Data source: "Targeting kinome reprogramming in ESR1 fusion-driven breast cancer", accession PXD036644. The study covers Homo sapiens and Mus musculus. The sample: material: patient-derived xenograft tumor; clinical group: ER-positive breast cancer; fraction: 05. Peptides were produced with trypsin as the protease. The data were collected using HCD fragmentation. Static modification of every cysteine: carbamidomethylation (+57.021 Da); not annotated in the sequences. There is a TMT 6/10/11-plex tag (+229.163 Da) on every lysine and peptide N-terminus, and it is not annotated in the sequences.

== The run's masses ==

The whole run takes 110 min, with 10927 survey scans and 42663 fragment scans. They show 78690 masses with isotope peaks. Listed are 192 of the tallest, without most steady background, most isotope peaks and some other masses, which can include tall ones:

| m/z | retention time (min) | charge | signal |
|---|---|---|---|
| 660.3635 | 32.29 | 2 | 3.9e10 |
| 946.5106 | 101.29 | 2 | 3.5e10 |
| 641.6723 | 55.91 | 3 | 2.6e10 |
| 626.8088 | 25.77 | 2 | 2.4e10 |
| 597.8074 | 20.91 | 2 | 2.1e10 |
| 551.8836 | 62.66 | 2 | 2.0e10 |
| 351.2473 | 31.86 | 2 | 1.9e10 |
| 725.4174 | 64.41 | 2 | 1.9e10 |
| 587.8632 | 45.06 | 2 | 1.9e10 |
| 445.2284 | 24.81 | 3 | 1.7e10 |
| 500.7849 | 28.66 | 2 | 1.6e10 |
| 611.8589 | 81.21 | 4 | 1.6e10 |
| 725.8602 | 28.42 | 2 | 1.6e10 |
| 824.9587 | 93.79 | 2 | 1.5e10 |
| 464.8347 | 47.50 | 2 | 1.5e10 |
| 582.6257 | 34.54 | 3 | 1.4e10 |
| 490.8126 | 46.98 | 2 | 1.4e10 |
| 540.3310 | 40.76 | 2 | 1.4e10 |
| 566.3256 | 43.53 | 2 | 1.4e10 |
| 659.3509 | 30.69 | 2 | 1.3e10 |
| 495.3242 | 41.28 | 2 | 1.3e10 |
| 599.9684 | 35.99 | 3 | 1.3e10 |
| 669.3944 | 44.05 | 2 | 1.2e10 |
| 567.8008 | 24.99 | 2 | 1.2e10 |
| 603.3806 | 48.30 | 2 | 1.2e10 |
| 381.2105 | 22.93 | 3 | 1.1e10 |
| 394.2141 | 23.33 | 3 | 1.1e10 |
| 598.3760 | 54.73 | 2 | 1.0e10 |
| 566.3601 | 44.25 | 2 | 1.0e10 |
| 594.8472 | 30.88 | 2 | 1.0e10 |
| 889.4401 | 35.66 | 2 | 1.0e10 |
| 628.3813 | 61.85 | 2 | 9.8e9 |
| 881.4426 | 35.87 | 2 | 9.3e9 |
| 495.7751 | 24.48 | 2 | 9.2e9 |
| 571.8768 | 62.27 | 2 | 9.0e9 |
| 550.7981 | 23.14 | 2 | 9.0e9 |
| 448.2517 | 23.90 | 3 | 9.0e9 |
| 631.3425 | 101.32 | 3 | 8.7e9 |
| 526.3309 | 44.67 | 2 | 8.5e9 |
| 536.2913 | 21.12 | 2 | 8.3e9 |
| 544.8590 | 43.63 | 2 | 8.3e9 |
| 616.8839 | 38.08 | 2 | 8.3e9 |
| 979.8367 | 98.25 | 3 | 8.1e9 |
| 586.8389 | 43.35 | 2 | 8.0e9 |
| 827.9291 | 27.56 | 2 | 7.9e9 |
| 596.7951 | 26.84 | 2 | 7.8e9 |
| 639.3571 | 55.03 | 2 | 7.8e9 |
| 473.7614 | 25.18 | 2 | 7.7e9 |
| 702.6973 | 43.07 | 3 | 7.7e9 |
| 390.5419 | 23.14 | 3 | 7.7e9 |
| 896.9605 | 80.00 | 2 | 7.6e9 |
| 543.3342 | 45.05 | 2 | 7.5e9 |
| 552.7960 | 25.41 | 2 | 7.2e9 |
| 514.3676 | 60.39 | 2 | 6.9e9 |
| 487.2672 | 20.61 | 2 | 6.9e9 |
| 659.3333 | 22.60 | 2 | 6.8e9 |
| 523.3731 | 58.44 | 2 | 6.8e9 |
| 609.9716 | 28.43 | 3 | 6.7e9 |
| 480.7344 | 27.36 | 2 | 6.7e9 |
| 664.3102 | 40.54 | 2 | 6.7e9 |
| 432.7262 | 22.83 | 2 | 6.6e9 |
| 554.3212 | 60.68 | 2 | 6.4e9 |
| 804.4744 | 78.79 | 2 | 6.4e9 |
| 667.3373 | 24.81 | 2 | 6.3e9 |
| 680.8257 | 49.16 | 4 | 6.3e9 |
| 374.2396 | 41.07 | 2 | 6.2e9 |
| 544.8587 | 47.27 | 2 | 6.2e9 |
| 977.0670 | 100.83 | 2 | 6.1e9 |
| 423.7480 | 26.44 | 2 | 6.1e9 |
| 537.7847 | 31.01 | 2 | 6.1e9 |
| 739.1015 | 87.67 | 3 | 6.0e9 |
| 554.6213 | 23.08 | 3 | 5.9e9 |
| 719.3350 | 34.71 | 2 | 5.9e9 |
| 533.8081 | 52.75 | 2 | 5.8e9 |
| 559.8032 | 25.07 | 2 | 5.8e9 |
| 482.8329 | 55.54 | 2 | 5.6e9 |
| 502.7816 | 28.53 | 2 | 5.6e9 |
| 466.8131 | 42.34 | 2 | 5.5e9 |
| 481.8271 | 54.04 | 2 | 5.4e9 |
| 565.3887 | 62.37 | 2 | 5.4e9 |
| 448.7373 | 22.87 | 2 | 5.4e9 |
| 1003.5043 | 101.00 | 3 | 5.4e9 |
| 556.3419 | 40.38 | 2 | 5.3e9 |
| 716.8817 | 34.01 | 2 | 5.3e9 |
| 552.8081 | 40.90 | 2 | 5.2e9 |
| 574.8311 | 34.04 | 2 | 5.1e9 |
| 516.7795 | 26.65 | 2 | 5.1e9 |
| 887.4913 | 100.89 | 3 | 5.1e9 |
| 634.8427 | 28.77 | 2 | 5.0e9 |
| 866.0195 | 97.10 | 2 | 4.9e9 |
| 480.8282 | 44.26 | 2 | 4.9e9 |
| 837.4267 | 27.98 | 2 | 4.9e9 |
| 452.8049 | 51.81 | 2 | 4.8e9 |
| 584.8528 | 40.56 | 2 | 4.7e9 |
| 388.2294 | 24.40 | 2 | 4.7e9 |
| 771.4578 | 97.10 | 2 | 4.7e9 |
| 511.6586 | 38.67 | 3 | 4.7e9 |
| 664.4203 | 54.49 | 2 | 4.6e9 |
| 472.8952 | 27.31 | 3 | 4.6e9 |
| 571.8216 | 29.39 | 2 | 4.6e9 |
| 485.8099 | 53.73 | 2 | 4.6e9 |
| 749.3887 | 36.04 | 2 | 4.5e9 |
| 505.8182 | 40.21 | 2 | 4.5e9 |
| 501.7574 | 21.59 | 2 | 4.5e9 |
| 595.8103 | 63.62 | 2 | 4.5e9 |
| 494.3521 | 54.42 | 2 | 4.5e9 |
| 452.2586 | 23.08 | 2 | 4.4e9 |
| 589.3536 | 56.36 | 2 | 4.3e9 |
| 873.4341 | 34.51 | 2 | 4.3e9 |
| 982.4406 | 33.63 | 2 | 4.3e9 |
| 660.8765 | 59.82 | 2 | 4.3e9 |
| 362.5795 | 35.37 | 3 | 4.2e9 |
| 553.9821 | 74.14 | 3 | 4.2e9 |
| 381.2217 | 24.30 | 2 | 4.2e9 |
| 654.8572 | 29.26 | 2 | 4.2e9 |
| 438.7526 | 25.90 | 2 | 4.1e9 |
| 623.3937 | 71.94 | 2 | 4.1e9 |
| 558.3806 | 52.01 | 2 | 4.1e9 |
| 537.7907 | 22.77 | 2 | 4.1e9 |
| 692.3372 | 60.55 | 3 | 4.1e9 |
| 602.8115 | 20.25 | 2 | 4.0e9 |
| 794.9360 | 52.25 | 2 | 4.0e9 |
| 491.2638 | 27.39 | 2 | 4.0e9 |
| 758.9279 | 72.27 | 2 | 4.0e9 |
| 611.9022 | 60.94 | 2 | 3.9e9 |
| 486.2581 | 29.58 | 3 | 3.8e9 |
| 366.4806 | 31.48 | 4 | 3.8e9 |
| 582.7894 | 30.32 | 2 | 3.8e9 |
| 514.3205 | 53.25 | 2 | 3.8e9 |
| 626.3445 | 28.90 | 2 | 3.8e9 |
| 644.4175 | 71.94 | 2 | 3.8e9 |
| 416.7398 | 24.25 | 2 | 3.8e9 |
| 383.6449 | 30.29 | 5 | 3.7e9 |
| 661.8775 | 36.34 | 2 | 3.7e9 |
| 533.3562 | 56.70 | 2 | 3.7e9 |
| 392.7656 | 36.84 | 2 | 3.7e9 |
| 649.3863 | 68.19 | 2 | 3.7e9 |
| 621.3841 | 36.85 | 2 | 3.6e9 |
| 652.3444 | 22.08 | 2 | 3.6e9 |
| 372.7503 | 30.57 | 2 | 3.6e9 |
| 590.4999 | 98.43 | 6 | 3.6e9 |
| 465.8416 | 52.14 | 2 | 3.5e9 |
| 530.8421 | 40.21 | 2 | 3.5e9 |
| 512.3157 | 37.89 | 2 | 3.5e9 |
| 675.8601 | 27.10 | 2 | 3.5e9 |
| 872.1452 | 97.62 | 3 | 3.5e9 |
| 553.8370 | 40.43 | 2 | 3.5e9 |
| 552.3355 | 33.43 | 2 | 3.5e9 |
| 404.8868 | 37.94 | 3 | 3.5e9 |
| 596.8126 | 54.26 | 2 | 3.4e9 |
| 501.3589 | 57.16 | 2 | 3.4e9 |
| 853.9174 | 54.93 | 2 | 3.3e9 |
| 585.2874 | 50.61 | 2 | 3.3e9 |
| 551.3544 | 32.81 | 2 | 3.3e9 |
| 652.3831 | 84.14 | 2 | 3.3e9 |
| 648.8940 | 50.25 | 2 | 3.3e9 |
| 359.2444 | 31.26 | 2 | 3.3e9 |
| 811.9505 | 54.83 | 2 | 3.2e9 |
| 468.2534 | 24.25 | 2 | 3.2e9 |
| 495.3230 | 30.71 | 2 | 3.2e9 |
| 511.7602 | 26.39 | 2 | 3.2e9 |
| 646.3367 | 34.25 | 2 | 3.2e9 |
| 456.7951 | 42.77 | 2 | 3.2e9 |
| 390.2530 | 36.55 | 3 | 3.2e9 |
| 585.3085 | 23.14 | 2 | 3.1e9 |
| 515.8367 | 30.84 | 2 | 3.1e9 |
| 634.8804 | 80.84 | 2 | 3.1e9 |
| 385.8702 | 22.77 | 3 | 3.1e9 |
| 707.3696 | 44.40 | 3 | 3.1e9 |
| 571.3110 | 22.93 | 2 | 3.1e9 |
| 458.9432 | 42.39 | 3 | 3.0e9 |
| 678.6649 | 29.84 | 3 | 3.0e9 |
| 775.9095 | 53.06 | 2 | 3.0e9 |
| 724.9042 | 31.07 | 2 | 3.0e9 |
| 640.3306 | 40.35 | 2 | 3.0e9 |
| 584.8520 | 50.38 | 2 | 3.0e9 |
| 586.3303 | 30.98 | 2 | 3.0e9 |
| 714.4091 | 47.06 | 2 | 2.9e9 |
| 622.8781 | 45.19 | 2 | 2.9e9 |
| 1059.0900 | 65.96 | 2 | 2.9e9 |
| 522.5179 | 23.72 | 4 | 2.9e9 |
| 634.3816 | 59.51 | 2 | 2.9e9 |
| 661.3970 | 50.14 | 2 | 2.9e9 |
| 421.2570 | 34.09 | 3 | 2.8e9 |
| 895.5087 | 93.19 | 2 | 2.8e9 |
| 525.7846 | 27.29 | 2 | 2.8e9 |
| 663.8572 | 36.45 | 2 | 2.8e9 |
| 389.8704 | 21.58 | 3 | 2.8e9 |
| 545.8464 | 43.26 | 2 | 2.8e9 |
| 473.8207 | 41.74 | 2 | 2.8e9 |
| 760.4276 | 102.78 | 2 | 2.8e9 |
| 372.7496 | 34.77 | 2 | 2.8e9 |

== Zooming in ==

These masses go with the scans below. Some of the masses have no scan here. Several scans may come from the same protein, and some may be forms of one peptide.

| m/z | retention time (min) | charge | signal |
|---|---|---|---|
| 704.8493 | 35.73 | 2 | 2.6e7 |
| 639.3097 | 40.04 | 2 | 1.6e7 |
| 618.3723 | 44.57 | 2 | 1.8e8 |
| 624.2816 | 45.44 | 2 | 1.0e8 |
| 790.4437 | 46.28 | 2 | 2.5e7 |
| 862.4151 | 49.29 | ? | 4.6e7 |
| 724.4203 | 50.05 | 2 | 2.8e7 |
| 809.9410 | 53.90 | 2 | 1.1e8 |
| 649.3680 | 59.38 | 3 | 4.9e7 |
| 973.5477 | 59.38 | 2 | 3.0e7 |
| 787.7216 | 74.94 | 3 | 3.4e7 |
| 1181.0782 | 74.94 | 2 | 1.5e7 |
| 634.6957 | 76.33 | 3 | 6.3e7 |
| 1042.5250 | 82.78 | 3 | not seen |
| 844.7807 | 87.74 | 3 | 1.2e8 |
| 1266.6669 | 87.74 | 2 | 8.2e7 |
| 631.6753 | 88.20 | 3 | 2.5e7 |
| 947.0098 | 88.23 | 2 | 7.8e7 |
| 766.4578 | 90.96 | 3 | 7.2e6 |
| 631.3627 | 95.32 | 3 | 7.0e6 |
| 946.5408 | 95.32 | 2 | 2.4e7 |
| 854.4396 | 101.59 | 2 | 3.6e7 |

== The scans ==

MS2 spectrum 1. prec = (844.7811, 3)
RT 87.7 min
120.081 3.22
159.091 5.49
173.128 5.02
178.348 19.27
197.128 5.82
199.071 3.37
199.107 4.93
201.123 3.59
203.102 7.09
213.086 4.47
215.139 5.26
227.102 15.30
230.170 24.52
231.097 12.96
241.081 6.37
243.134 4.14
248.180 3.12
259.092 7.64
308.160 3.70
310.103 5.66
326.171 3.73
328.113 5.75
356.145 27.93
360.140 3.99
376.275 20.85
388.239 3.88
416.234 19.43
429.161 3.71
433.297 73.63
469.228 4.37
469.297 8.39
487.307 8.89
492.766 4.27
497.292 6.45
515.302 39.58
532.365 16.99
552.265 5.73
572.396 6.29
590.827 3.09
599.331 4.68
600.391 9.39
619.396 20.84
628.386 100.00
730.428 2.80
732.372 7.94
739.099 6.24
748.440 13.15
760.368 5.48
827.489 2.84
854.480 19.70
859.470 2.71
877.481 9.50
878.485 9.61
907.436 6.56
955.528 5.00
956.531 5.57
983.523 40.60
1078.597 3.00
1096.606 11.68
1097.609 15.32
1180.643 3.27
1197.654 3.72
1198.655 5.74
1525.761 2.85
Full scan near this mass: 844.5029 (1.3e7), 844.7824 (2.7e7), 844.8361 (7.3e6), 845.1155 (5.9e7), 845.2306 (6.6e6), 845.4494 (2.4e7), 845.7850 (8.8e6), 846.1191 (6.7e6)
Peak annotations:
y_1+ +K	376.275
y_2+ +G	433.297
y_3+ +V	532.365
y_4+ +S	619.396
y_5+ +E	748.440
y_6+ +E	877.481
b_2+ +GE	416.234
b_3+ +V	515.302
b_4+ +L	628.386
b_6+ +PE	854.480
b_7+ +E	983.523
b_8+ +I	1096.606
b_9+ +T	1197.654
y_5-H2O+	730.428
y_6-H2O+	859.470
b_3-H2O+	497.292
b_8-H2O+	1078.597
a_2+	388.239
a_3+	487.307
a_4+	600.391
a_7+	955.528
int(SL-CO)	173.128
int(IT-H2O)	197.128
int(PE-CO)	199.107
int(SL)	201.123
int(TE-CO)	203.102
int(TE-H2O)	213.086
int(IT)	215.139
int(PE)	227.102
int(TE)	231.097
int(EE-H2O)	241.081
int(EI)	243.134
int(EE)	259.092
int(PEE)	356.145
int(TEE)	360.140
int(LPEE)	469.228
cleaved tag	230.170
y_6+ isotope	878.485
a_7+ isotope	956.531
b_8+ isotope	1097.609
Proposed peptides:
#1 GEVLPEEITEESLEESVGK, probability 99%
Protein: Integrator complex subunit 3 (INTS3, Q68E01)

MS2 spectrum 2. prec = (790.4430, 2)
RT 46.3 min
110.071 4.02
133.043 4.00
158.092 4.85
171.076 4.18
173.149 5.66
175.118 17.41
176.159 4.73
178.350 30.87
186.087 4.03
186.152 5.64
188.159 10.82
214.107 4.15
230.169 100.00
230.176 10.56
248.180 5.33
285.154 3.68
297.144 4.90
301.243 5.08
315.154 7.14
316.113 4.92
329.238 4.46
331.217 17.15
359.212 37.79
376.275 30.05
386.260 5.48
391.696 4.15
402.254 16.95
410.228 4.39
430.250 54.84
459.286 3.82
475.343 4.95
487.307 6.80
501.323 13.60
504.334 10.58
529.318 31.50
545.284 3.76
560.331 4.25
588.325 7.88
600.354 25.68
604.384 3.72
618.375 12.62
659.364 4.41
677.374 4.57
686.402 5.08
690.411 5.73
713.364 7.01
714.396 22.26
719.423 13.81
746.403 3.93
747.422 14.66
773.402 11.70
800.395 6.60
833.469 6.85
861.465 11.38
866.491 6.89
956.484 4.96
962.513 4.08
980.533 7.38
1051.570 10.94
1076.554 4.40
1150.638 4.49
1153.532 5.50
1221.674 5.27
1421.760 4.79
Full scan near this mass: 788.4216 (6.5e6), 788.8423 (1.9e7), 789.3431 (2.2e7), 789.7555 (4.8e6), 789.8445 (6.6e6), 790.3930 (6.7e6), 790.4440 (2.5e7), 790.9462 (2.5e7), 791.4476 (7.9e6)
Peak annotations:
y_1+ +K	376.275
y_2+ +Q	504.334
y_3+ +N	618.375
y_4+ +T	719.423
y_5+ +F	866.491
y_6+ +N	980.533
y_7+ +A	1051.570
y_8+ +V	1150.638
y_9+ +A	1221.674
b_1+ +E	359.212
b_2+ +A	430.250
b_3+ +V	529.318
b_4+ +A	600.354
b_5+ +N	714.396
b_6+ +F	861.465
b_7+ +T	962.513
b_8+ +N	1076.554
y_2-NH3+	487.307
a_1+	331.217
a_2+	402.254
a_3+	501.323
a_5+	686.402
a_6+	833.469
int(AN-CO)	158.092
int(AN)	186.087
int(VAN)	285.154
cleaved tag	230.169
Proposed peptides:
#1 EAVANFTNQK, probability 99%
Protein: BMP-2-inducible protein kinase (Bmp2k, Q91Z96, Mus musculus)

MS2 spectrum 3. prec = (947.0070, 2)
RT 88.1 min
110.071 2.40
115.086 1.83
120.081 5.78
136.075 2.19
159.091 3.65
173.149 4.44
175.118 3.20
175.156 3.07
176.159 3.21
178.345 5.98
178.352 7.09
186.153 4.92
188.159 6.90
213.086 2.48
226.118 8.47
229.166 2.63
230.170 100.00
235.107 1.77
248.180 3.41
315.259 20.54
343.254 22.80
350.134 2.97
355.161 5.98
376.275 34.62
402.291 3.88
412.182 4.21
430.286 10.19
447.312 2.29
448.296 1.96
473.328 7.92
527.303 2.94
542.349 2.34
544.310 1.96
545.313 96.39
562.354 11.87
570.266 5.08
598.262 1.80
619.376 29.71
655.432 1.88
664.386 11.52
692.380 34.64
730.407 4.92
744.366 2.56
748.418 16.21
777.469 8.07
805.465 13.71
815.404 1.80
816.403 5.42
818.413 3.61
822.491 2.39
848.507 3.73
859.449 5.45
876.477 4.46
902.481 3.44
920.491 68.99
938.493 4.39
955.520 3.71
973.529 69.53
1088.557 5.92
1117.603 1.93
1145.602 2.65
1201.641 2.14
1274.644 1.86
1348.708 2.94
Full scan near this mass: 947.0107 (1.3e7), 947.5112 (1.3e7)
Peak annotations:
y_1+ +K	376.275
y_2+ +W	562.354
y_3+ +G	619.376
y_4+ +E	748.418
y_5+ +Q	876.477
y_6+ +P	973.529
y_7+ +D	1088.557
y_8+ +I	1201.641
y_9+ +F	1348.708
b_1+ +L	343.254
b_2+ +S	430.286
b_3+ +D	545.313
b_4+ +F	692.380
b_5+ +I	805.465
b_6+ +D	920.491
b_8+ +PQ	1145.602
b_9+ +E	1274.644
y_4-H2O+	730.407
y_5-NH3+	859.449
y_6-H2O+	955.520
b_3-H2O+	527.303
b_6-H2O+	902.481
a_1+	315.259
a_2+	402.291
a_4+	664.386
a_5+	777.469
a_8+	1117.603
prec-NH3++	938.493
int(DP)	213.086
int(PQ)	226.118
int(SDF)	350.134
int(PQE)	355.161
int(PQEG)	412.182
int(PQEGW)	598.262
Imm-F	120.081
Imm-W	159.091
cleaved tag	230.170
Proposed peptides:
#1 LSDFIDPQEGWK, probability 99%
Protein: Interleukin-1 receptor-associated kinase 4 (IRAK4, Q9NWZ3)

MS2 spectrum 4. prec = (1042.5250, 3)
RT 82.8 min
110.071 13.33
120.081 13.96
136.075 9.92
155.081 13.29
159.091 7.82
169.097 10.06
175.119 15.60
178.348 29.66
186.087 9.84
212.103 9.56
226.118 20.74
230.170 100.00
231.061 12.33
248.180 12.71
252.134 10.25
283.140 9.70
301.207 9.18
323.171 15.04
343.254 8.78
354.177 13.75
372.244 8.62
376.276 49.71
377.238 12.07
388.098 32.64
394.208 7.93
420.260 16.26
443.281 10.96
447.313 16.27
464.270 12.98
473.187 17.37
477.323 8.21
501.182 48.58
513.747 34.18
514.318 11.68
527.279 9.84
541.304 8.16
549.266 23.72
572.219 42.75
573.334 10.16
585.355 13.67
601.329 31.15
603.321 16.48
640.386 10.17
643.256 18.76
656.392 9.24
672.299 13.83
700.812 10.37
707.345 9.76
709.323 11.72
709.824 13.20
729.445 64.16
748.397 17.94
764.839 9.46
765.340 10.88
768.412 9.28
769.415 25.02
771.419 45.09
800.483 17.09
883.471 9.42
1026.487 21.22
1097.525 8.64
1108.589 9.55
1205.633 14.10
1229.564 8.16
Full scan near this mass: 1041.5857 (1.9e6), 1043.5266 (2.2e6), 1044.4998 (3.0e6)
Peak annotations:
y_1+ +K	376.276
y_2+ +A	447.313
y_5+ +PGQ	729.445
y_6+ +A	800.483
b_2+ +SF	464.270
b_3+ +H	601.329
b_4+ +F	748.397
b_6+ +YD	1026.487
b_6++	513.747
b_7+ +A	1097.525
b_7++	549.266
b_9++ +MD	672.299
b_10++ +G	700.812
b_11++ +Q	764.839
a_3+	573.334
int(APG)	226.118
int(PGQ)	283.140
int(APGQ)	354.177
Imm-H	110.071
Imm-F	120.081
Imm-Y	136.075
cleaved tag	230.170
b_11++ isotope	765.340
Proposed peptides:
#1 SFHFYDAMDGQIQGSVELAAPGQAK, probability 99%
Protein: Gasdermin-D (GSDMD, P57764)

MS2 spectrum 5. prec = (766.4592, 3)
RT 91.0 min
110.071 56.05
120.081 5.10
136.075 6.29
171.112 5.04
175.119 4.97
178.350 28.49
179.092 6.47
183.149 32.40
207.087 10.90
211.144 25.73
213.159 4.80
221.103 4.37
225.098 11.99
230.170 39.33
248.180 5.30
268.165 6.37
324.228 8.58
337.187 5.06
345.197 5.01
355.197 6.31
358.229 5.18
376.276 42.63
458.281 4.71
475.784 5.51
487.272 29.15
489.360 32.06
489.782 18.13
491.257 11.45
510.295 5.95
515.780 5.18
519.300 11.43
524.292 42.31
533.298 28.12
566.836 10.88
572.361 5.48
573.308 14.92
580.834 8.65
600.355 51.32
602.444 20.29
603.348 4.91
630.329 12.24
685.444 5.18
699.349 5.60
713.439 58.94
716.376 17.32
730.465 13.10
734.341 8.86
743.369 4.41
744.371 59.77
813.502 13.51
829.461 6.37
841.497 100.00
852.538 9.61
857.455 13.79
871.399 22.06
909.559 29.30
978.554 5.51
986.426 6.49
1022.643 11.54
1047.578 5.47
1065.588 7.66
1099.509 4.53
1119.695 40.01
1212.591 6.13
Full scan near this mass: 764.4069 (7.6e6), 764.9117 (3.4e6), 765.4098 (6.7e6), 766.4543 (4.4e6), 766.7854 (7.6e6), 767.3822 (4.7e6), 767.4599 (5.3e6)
Peak annotations:
y_1+ +K	376.276
y_2+ +L	489.360
y_3+ +L	602.444
y_5+ +SY	852.538
y_6+ +G	909.559
y_7+ +L	1022.643
y_8+ +P	1119.695
b_1+ +Q	358.229
b_2+ +E	487.272
b_3+ +L	600.355
b_4+ +L	713.439
b_5+ +Q	841.497
b_6+ +H	978.554
b_6++	489.782
b_7+ +S	1065.588
b_7++	533.298
b_7-H2O+	1047.578
b_7-H2O++	524.292
b_8-H2O++	580.834
a_3+	572.361
a_4+	685.444
a_5+	813.502
int(LG)	171.112
int(LP-CO)	183.149
int(HS-H2O)	207.087
int(LP)	211.144
int(HS)	225.098
int(PLG)	268.165
int(LPL)	324.228
int(PLGS)	355.197
Imm-H	110.071
Imm-Y	136.075
cleaved tag	230.170
Proposed peptides:
#1 QELLQHSLPLGSYLLK, probability 99%
Protein: Pleckstrin homology domain-containing family G member 3 (PLEKHG3, A1L390)

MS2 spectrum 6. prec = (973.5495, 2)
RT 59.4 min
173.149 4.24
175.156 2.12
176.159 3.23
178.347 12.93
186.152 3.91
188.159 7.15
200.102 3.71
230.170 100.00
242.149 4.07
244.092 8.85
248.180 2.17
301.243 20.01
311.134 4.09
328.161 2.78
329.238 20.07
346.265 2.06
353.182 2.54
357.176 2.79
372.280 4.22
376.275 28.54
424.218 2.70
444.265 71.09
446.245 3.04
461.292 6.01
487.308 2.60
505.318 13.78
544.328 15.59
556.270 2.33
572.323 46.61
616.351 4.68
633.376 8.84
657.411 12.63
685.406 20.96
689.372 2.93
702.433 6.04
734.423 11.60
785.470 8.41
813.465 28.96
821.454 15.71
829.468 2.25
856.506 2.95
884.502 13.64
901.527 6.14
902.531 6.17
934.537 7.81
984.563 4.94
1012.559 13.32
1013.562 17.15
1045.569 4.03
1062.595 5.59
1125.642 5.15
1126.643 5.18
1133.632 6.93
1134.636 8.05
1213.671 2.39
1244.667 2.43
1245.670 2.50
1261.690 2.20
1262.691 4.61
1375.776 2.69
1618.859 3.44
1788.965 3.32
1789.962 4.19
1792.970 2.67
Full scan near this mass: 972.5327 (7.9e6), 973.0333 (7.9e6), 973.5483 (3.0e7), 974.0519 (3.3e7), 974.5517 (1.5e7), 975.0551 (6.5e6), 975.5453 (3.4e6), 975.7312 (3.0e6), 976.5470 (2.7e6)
Peak annotations:
y_1+ +K	376.275
y_2+ +E	505.318
y_3+ +Q	633.376
y_4+ +T	734.423
y_5+ +S	821.454
y_6+ +L	934.537
y_7+ +Q	1062.595
y_8+ +A	1133.632
y_9+ +Q	1261.690
b_1+ +V	329.238
b_2+ +D	444.265
b_3+ +Q	572.323
b_4+ +L	685.406
b_5+ +Q	813.465
b_6+ +A	884.502
b_7+ +Q	1012.559
b_8+ +L	1125.642
y_2-H2O+	487.308
y_3-NH3+	616.351
y_7-NH3+	1045.569
y_9-NH3+	1244.667
a_1+	301.243
a_3+	544.328
a_4+	657.411
a_5+	785.470
a_6+	856.506
a_7+	984.563
int(QA)	200.102
int(QL)	242.149
int(DQ)	244.092
int(QAQ)	328.161
int(DQL)	357.176
cleaved tag	230.170
b_8+ isotope	1126.643
y_8+ isotope	1134.636
y_9-NH3+ isotope	1245.670
Proposed peptides:
#1 VDQLQAQLSTQEK, probability 99%
Protein: Calcium-binding and coiled-coil domain-containing protein 2 (CALCOCO2, Q13137)

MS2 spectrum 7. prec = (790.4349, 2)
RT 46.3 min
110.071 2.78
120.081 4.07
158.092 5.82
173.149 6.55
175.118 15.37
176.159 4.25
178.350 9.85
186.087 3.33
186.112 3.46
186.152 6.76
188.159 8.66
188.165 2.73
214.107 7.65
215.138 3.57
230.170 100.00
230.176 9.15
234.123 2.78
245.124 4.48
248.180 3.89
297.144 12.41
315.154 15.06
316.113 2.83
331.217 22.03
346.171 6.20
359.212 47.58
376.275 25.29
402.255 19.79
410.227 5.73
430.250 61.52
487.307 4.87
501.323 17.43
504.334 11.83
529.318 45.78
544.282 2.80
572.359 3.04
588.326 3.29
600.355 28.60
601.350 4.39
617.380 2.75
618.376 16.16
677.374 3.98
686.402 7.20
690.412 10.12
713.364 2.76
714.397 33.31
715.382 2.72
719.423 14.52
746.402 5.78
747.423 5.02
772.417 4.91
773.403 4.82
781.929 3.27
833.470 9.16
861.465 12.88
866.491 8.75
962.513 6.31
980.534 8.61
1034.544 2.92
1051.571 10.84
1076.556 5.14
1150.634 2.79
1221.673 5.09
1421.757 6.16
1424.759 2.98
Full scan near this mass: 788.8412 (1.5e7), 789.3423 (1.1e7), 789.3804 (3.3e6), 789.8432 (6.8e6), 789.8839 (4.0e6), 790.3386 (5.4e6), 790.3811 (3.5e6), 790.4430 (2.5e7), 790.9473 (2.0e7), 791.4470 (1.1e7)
The same precursor as scan 2 and at about the same time. Shared peaks include that scan's y_2+, y_3+, y_4+, y_5+, y_6+, y_7+, y_8+ and y_9+.
Peak annotations:
y_1+ +K	376.275
y_2+ +Q	504.334
y_3+ +N	618.376
y_4+ +T	719.423
y_5+ +F	866.491
y_6+ +N	980.534
y_7+ +A	1051.571
y_8+ +V	1150.634
y_9+ +A	1221.673
b_1+ +E	359.212
b_2+ +A	430.250
b_3+ +V	529.318
b_4+ +A	600.355
b_5+ +N	714.397
b_6+ +F	861.465
b_7+ +T	962.513
b_8+ +N	1076.556
y_2-NH3+	487.307
y_3-NH3+	601.350
y_7-NH3+	1034.544
a_1+	331.217
a_2+	402.255
a_3+	501.323
a_4+	572.359
a_5+	686.402
a_6+	833.470
prec-NH3++	781.929
int(AN-CO)	158.092
int(AN)	186.087
Imm-F	120.081
cleaved tag	230.170
Proposed peptides:
#1 EAVANFTNQK, probability 90%
Protein: BMP-2-inducible protein kinase (Bmp2k, Q91Z96, Mus musculus)

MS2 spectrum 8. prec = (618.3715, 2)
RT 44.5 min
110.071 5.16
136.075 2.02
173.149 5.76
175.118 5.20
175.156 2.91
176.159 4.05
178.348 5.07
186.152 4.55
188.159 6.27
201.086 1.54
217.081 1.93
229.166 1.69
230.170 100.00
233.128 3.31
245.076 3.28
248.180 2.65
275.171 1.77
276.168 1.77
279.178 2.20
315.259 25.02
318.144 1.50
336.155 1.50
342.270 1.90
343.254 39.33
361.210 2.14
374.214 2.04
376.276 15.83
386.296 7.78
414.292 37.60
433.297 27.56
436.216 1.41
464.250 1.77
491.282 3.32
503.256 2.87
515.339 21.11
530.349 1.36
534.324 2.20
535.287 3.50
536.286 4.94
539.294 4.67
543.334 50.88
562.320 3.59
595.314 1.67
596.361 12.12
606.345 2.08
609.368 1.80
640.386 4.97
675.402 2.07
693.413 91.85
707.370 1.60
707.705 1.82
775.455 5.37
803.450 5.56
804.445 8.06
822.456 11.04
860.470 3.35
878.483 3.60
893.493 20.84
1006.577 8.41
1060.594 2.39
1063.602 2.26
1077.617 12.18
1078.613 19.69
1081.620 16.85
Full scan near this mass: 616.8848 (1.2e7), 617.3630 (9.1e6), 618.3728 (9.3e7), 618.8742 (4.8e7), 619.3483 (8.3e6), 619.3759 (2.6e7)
Peak annotations:
y_1+ +K	376.276
y_2+ +G	433.297
y_3+ +Y	596.361
y_4+ +P	693.413
y_5+ +E	822.456
y_6+ +A	893.493
b_1+ +L	343.254
b_2+ +A	414.292
b_3+ +E	543.334
b_4+ +P	640.386
b_5+ +Y	803.450
b_6+ +G	860.470
y_4-H2O+	675.402
y_5-H2O+	804.445
a_1+	315.259
a_2+	386.296
a_3+	515.339
a_5+	775.455
prec-H2O++	609.368
int(AE)	201.086
int(PYG)	318.144
Imm-Y	136.075
cleaved tag	230.170
Proposed peptides:
#1 LAEPYGK, probability 99%
Protein: Matrin-3 (MATR3, P43243)

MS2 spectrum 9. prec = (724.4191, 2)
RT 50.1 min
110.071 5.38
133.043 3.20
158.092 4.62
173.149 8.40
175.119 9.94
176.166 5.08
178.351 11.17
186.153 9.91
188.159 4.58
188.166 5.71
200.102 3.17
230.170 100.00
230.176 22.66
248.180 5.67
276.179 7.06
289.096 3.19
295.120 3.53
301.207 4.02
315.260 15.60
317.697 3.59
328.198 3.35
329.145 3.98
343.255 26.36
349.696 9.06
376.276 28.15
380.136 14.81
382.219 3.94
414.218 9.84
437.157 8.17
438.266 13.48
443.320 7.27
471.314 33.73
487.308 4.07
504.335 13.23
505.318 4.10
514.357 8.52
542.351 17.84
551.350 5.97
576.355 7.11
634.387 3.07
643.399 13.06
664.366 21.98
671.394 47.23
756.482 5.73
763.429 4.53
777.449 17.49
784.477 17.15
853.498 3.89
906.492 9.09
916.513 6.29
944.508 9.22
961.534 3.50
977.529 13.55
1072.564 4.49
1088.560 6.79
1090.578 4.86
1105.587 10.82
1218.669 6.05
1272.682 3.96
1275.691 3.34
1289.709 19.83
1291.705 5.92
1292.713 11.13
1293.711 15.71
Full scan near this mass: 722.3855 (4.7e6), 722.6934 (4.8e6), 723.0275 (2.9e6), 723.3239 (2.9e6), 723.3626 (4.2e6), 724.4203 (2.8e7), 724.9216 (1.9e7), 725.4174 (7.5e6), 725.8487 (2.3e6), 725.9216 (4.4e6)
Peak annotations:
y_1+ +K	376.276
y_2+ +Q	504.335
y_3+ +C	664.366
y_4+ +L	777.449
y_5+ +E	906.492
y_6+ +A	977.529
y_7+ +Q	1105.587
b_1+ +L	343.255
b_2+ +Q	471.314
b_3+ +A	542.351
b_4+ +E	671.394
b_5+ +L	784.477
b_6+ +C	944.508
b_7+ +Q	1072.564
y_2-NH3+	487.308
y_7-NH3+	1088.560
a_1+	315.260
a_2+	443.320
a_3+	514.357
a_4+	643.399
a_5+	756.482
a_6+	916.513
int(QA)	200.102
int(CQ)	289.096
int(QAE)	329.145
Imm-C(cam)	133.043
cleaved tag	230.170
Proposed peptides:
#1 LQAELCQK, probability 99%
Protein: Solute carrier organic anion transporter family member 2A1 (SLCO2A1, Q92959)

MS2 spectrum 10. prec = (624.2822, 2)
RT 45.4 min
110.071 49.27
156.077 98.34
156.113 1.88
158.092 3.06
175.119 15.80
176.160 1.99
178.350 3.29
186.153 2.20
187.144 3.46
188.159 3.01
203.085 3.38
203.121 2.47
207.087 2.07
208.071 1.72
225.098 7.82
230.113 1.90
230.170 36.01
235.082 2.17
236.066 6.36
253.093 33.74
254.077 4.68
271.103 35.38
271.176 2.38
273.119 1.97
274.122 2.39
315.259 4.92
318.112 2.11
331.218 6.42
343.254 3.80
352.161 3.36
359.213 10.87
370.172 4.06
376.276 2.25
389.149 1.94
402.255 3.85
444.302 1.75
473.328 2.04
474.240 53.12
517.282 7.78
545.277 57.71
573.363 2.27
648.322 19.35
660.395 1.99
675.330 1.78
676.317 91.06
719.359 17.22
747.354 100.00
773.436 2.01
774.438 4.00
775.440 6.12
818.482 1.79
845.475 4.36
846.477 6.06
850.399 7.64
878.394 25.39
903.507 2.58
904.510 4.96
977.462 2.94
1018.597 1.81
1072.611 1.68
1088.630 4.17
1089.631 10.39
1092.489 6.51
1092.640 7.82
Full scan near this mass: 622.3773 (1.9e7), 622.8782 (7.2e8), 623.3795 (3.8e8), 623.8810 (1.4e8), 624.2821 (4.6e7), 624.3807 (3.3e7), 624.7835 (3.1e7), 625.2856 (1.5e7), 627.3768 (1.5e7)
Peak annotations:
y_1+ +H	156.077
y_2+ +D	271.103
y_3+ +V	370.172
b_1+ +E	359.213
b_2+ +D	474.240
b_3+ +A	545.277
b_4+ +M	676.317
b_5+ +A	747.354
b_6+ +M	878.394
b_7+ +V	977.462
b_8+ +D	1092.489
y_2-H2O+	253.093
y_3-H2O+	352.161
a_1+	331.218
a_3+	517.282
a_4+	648.322
a_5+	719.359
a_6+	850.399
int(AM)	203.085
int(AMA)	274.122
int(DAM)	318.112
int(DAMA)	389.149
Imm-H	110.071
cleaved tag	230.170
Proposed peptides:
#1 EDAMAMVDH, probability 99%
Protein: Matrin-3 (MATR3, P43243)

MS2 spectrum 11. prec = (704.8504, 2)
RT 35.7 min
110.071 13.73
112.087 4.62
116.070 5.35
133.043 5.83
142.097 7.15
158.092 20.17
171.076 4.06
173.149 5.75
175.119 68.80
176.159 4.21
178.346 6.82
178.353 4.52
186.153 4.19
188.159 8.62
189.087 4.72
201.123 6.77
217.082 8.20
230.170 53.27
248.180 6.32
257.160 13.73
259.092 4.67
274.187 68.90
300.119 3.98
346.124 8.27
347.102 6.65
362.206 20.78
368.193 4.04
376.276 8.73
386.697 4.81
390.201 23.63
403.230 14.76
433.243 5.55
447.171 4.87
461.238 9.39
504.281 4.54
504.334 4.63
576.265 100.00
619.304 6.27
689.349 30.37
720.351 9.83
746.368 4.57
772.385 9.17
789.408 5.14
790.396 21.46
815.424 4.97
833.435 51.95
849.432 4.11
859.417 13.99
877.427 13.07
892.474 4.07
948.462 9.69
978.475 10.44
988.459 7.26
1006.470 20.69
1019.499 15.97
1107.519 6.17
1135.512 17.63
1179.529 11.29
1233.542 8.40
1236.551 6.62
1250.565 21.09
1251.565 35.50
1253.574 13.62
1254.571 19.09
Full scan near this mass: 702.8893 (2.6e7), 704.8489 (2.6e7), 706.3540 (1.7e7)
Peak annotations:
y_1+ +R	175.119
y_2+ +V	274.187
y_3+ +E	403.230
y_5+ +SE	619.304
y_6+ +T	720.351
y_7+ +I	833.435
y_8+ +D	948.462
y_9+ +A	1019.499
b_1+ +C	390.201
b_2+ +A	461.238
b_3+ +D	576.265
b_4+ +I	689.349
b_5+ +T	790.396
b_6+ +S	877.427
b_7+ +E	1006.470
b_8+ +E	1135.512
y_1-NH3+	158.092
y_2-NH3+	257.160
y_7-H2O+	815.424
b_5-H2O+	772.385
b_6-H2O+	859.417
b_7-H2O+	988.459
a_1+	362.206
a_2+	433.243
a_6+	849.432
a_7+	978.475
a_8+	1107.519
int(TS-H2O)	171.076
int(TS)	189.087
int(SE)	217.082
int(EE)	259.092
int(SEE)	346.124
int(TSEE)	447.171
Imm-R-NH3	112.087
Imm-C(cam)	133.043
cleaved tag	230.170
Proposed peptides:
#1 CADITSEEVR, probability 99%
Protein: Transcriptional adapter 3 (TADA3, O75528)

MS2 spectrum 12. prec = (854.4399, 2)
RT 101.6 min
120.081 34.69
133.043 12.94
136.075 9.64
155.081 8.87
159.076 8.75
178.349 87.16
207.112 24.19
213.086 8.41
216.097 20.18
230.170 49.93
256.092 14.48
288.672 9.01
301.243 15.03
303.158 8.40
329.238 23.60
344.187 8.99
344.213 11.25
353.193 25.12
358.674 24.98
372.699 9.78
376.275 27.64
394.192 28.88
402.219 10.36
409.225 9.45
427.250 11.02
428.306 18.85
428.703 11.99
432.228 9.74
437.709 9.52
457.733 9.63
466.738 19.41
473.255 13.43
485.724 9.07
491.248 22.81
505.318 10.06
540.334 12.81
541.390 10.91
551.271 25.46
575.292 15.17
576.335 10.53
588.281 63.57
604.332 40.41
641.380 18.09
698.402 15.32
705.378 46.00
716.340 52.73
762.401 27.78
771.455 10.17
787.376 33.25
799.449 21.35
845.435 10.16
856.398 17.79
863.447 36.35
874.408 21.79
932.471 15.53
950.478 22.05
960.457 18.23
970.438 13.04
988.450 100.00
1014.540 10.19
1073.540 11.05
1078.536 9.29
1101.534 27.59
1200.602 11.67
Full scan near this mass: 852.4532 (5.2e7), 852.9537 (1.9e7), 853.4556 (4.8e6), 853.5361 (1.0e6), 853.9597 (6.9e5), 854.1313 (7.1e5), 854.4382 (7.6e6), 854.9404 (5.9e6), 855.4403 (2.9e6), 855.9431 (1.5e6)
Peak annotations:
b_2+ +GD	402.219
b_3+ +A	473.255
b_4+ +D	588.281
b_5+ +Q	716.340
b_6+ +A	787.376
b_7+ +S	874.408
b_8+ +N	988.450
b_9+ +I	1101.534
b_7-H2O+	856.398
b_8-H2O+	970.438
a_8+	960.457
a_9+	1073.540
prec-H2O++	845.435
Imm-F	120.081
cleaved tag	230.170
Proposed peptides:
#1 GDADQASNILASFGL, probability 99%
Protein: Matrin-3 (MATR3, P43243)

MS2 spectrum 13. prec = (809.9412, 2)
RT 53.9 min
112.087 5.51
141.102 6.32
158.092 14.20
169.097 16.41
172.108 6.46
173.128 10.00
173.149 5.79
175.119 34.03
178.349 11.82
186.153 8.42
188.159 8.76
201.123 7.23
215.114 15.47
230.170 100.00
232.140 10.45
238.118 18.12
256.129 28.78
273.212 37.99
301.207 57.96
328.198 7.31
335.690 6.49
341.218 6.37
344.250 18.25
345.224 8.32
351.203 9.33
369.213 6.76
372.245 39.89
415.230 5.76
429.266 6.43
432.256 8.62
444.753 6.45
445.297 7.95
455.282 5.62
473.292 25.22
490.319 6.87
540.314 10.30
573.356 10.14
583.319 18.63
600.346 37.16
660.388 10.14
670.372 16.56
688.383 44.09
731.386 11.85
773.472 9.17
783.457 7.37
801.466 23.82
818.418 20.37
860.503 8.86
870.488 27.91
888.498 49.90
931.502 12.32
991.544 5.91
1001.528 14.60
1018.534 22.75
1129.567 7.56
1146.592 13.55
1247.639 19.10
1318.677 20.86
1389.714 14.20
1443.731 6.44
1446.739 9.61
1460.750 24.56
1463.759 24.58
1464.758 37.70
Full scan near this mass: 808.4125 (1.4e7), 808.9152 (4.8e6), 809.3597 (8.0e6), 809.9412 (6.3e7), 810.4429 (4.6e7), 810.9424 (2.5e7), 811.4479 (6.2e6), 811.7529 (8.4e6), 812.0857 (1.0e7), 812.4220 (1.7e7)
Peak annotations:
y_1+ +R	175.119
y_2+ +G	232.140
y_3+ +L	345.224
y_4+ +S	432.256
y_6+ +PA	600.346
y_7+ +M	731.386
y_8+ +S	818.418
y_9+ +L	931.502
y_10+ +S	1018.534
y_11+ +Q	1146.592
y_12+ +T	1247.639
y_13+ +A	1318.677
b_1+ +A	301.207
b_2+ +A	372.245
b_3+ +T	473.292
b_5+ +QS	688.383
b_6+ +L	801.466
b_7+ +S	888.498
y_1-NH3+	158.092
y_2-NH3+	215.114
y_3-NH3+	328.198
y_4-NH3+	415.230
y_6-NH3+	583.319
y_11-NH3+	1129.567
b_3-H2O+	455.282
b_5-H2O+	670.372
b_6-H2O+	783.457
b_7-H2O+	870.488
b_8-H2O+	1001.528
a_1+	273.212
a_2+	344.250
a_3+	445.297
a_5+	660.388
a_6+	773.472
a_7+	860.503
int(PA-CO)	141.102
int(PA)	169.097
int(SL-CO)	173.128
int(SL)	201.123
int(PAS-H2O)	238.118
int(PAS)	256.129
int(PASL)	369.213
Imm-R-NH3	112.087
cleaved tag	230.170
Proposed peptides:
#1 AATQSLSMPASLGR, probability 99%
Protein: Matrin-3 (MATR3, P43243)

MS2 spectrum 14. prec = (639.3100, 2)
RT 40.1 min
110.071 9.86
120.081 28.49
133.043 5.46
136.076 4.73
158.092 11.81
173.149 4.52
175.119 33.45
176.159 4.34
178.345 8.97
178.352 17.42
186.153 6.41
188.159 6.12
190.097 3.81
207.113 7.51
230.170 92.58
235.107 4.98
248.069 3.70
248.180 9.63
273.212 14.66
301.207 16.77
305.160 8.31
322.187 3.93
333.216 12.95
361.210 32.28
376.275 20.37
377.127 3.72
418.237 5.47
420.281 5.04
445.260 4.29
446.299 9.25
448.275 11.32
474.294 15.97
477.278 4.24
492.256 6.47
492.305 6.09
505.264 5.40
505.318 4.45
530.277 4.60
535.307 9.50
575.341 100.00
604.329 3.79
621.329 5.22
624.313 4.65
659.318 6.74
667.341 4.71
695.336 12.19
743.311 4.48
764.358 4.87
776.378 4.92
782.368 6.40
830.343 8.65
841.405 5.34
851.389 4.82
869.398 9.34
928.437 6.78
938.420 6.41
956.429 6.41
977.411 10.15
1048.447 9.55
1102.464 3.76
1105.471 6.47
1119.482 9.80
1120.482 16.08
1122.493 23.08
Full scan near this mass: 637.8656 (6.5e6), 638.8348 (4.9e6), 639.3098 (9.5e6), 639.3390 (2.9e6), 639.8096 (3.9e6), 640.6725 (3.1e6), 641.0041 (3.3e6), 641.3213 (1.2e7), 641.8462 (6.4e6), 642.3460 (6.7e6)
Peak annotations:
y_1+ +R	175.119
y_2+ +F	322.187
y_6+	743.311
y_7+ +S	830.343
y_8+ +F	977.411
b_1+ +A	301.207
b_2+ +F	448.275
b_3+ +S	535.307
b_4+ +C	695.336
b_5+ +S	782.368
b_6+ +S	869.398
b_7+ +S	956.429
y_1-NH3+	158.092
y_2-NH3+	305.160
b_5-H2O+	764.358
b_6-H2O+	851.389
b_7-H2O+	938.420
a_1+	273.212
a_2+	420.281
a_4+	667.341
a_6+	841.405
a_7+	928.437
Imm-F	120.081
Imm-C(cam)	133.043
cleaved tag	230.170
Proposed peptides:
#1 AFSCSSSFR, probability 99%
Protein: Zinc finger protein 709 (ZNF709, Q8N972) (or a close relative)

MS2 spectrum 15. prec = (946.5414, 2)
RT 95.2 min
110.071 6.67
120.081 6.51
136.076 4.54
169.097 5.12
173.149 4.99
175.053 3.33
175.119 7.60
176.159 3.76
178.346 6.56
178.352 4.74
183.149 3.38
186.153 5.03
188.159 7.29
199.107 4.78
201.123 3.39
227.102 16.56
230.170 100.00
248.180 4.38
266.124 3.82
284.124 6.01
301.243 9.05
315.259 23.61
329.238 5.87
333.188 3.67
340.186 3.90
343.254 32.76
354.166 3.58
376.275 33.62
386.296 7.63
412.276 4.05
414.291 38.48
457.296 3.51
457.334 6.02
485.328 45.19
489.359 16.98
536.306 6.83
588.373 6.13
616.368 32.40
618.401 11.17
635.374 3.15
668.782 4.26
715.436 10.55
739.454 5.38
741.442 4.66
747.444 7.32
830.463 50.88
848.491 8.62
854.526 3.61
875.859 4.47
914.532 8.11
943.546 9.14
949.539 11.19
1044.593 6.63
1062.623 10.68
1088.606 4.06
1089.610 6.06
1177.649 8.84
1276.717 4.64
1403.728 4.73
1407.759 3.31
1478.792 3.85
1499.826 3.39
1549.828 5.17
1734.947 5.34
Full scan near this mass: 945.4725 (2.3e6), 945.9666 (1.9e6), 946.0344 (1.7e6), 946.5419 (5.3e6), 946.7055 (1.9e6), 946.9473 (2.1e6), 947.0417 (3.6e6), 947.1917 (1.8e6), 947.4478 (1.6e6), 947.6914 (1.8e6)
Peak annotations:
y_1+ +K	376.275
y_2+ +L	489.359
y_3+ +E	618.401
y_4+ +E	747.444
y_5+ +T	848.491
y_6+ +T	949.539
y_7+ +I	1062.623
y_8+ +D	1177.649
y_9+ +V	1276.717
y_10+ +M	1407.759
y_11+ +A	1478.792
y_12+ +A	1549.828
b_1+ +L	343.254
b_2+ +A	414.291
b_3+ +A	485.328
b_4+ +M	616.368
b_5+ +V	715.436
b_6+ +D	830.463
b_7+ +I	943.546
b_8+ +T	1044.593
b_11+ +TEE	1403.728
a_1+	315.259
a_2+	386.296
a_3+	457.334
a_4+	588.373
cleaved tag	230.170
Proposed peptides:
#1 LAAMVDITTEELK, probability 99%
Protein: Interleukin-1 receptor-associated kinase 4 (IRAK4, Q9NWZ3)

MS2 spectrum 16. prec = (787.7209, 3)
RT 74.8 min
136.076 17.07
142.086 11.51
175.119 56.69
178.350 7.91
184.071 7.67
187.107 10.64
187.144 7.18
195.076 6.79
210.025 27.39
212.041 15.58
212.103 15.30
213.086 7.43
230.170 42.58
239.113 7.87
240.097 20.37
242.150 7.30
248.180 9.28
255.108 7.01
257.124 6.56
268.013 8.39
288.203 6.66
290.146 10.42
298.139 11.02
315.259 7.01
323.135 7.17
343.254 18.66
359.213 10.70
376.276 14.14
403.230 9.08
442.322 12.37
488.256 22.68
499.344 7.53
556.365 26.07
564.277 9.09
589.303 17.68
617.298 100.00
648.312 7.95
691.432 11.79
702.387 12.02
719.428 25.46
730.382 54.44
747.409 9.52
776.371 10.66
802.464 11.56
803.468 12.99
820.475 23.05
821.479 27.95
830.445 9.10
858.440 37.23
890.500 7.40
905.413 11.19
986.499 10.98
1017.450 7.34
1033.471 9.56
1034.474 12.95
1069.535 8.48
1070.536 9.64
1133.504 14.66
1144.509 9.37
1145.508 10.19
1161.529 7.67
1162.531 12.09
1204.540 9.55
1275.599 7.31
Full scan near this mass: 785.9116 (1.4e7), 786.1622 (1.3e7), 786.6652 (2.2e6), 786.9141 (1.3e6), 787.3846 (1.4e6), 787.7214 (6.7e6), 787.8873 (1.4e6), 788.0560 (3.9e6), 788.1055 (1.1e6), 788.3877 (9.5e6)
Peak annotations:
y_1+ +R	175.119
y_2+ +D	290.146
y_3+ +L	403.230
y_5+ +NM	648.312
y_6+ +Q	776.371
y_7+ +E	905.413
y_8+ +Q	1033.471
y_9+ +Q	1161.529
b_1+ +E	359.213
b_2+ +E	488.256
b_3+ +E	617.298
b_4+ +L	730.382
b_5+ +Q	858.440
b_6+ +Q	986.499
y_9-NH3+	1144.509
b_7-H2O+	1069.535
a_3+	589.303
a_4+	702.387
a_5+	830.445
int(LQ)	242.150
int(QQ)	257.124
cleaved tag	230.170
b_7-H2O+ isotope	1070.536
y_9-NH3+ isotope	1145.508
Proposed peptides:
#1 EEELQQTLQQEQNMLDR, probability 99%
Protein: Plectin (Plec, Q9QXS1, Mus musculus)

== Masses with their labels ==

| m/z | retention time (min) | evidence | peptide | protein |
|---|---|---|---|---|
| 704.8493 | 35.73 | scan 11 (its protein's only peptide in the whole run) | CADITSEEVR | TADA3 (rests on one peptide) |
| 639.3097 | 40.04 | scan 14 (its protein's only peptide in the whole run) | AFSCSSSFR | ZNF709 (or a close relative) (rests on one peptide) |
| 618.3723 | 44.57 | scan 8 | LAEPYGK | MATR3 |
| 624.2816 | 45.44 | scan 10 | EDAMAMVDH | MATR3 |
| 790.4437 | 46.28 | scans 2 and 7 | EAVANFTNQK | Bmp2k |
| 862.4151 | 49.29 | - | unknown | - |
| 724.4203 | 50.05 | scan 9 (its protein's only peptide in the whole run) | LQAELCQK | SLCO2A1 (rests on one peptide) |
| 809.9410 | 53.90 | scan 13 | AATQSLSMPASLGR | MATR3 |
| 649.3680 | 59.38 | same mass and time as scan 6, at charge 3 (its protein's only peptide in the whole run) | VDQLQAQLSTQEK | CALCOCO2 (rests on one peptide) |
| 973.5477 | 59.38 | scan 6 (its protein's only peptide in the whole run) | VDQLQAQLSTQEK | CALCOCO2 (rests on one peptide) |
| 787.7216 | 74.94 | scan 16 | EEELQQTLQQEQNMLDR | Plec |
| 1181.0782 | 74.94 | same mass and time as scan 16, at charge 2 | EEELQQTLQQEQNMLDR | Plec |
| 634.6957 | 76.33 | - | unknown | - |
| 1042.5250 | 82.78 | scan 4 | SFHFYDAMDGQIQGSVELAAPGQAK | GSDMD |
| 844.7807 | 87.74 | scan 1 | GEVLPEEITEESLEESVGK | INTS3 |
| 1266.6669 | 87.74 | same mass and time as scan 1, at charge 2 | GEVLPEEITEESLEESVGK | INTS3 |
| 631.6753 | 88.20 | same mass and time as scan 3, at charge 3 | LSDFIDPQEGWK | IRAK4 |
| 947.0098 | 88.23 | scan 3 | LSDFIDPQEGWK | IRAK4 |
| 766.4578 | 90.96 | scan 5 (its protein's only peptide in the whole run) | QELLQHSLPLGSYLLK | PLEKHG3 (rests on one peptide) |
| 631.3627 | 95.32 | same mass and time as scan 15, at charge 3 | LAAMVDITTEELK | IRAK4 |
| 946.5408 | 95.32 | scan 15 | LAAMVDITTEELK | IRAK4 |
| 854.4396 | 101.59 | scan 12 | GDADQASNILASFGL | MATR3 |

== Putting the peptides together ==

- Scans 3 and 15: 2 peptides of Interleukin-1 receptor-associated kinase 4 (IRAK4, Q9NWZ3). These scans cover residues 22-33 and 215-227 of its 460 residues.
- Scans 8, 10, 12 and 13: 4 peptides of Matrin-3 (MATR3, P43243). These scans cover residues 31-44, 103-117, 516-522 and 543-551 of its 847 residues.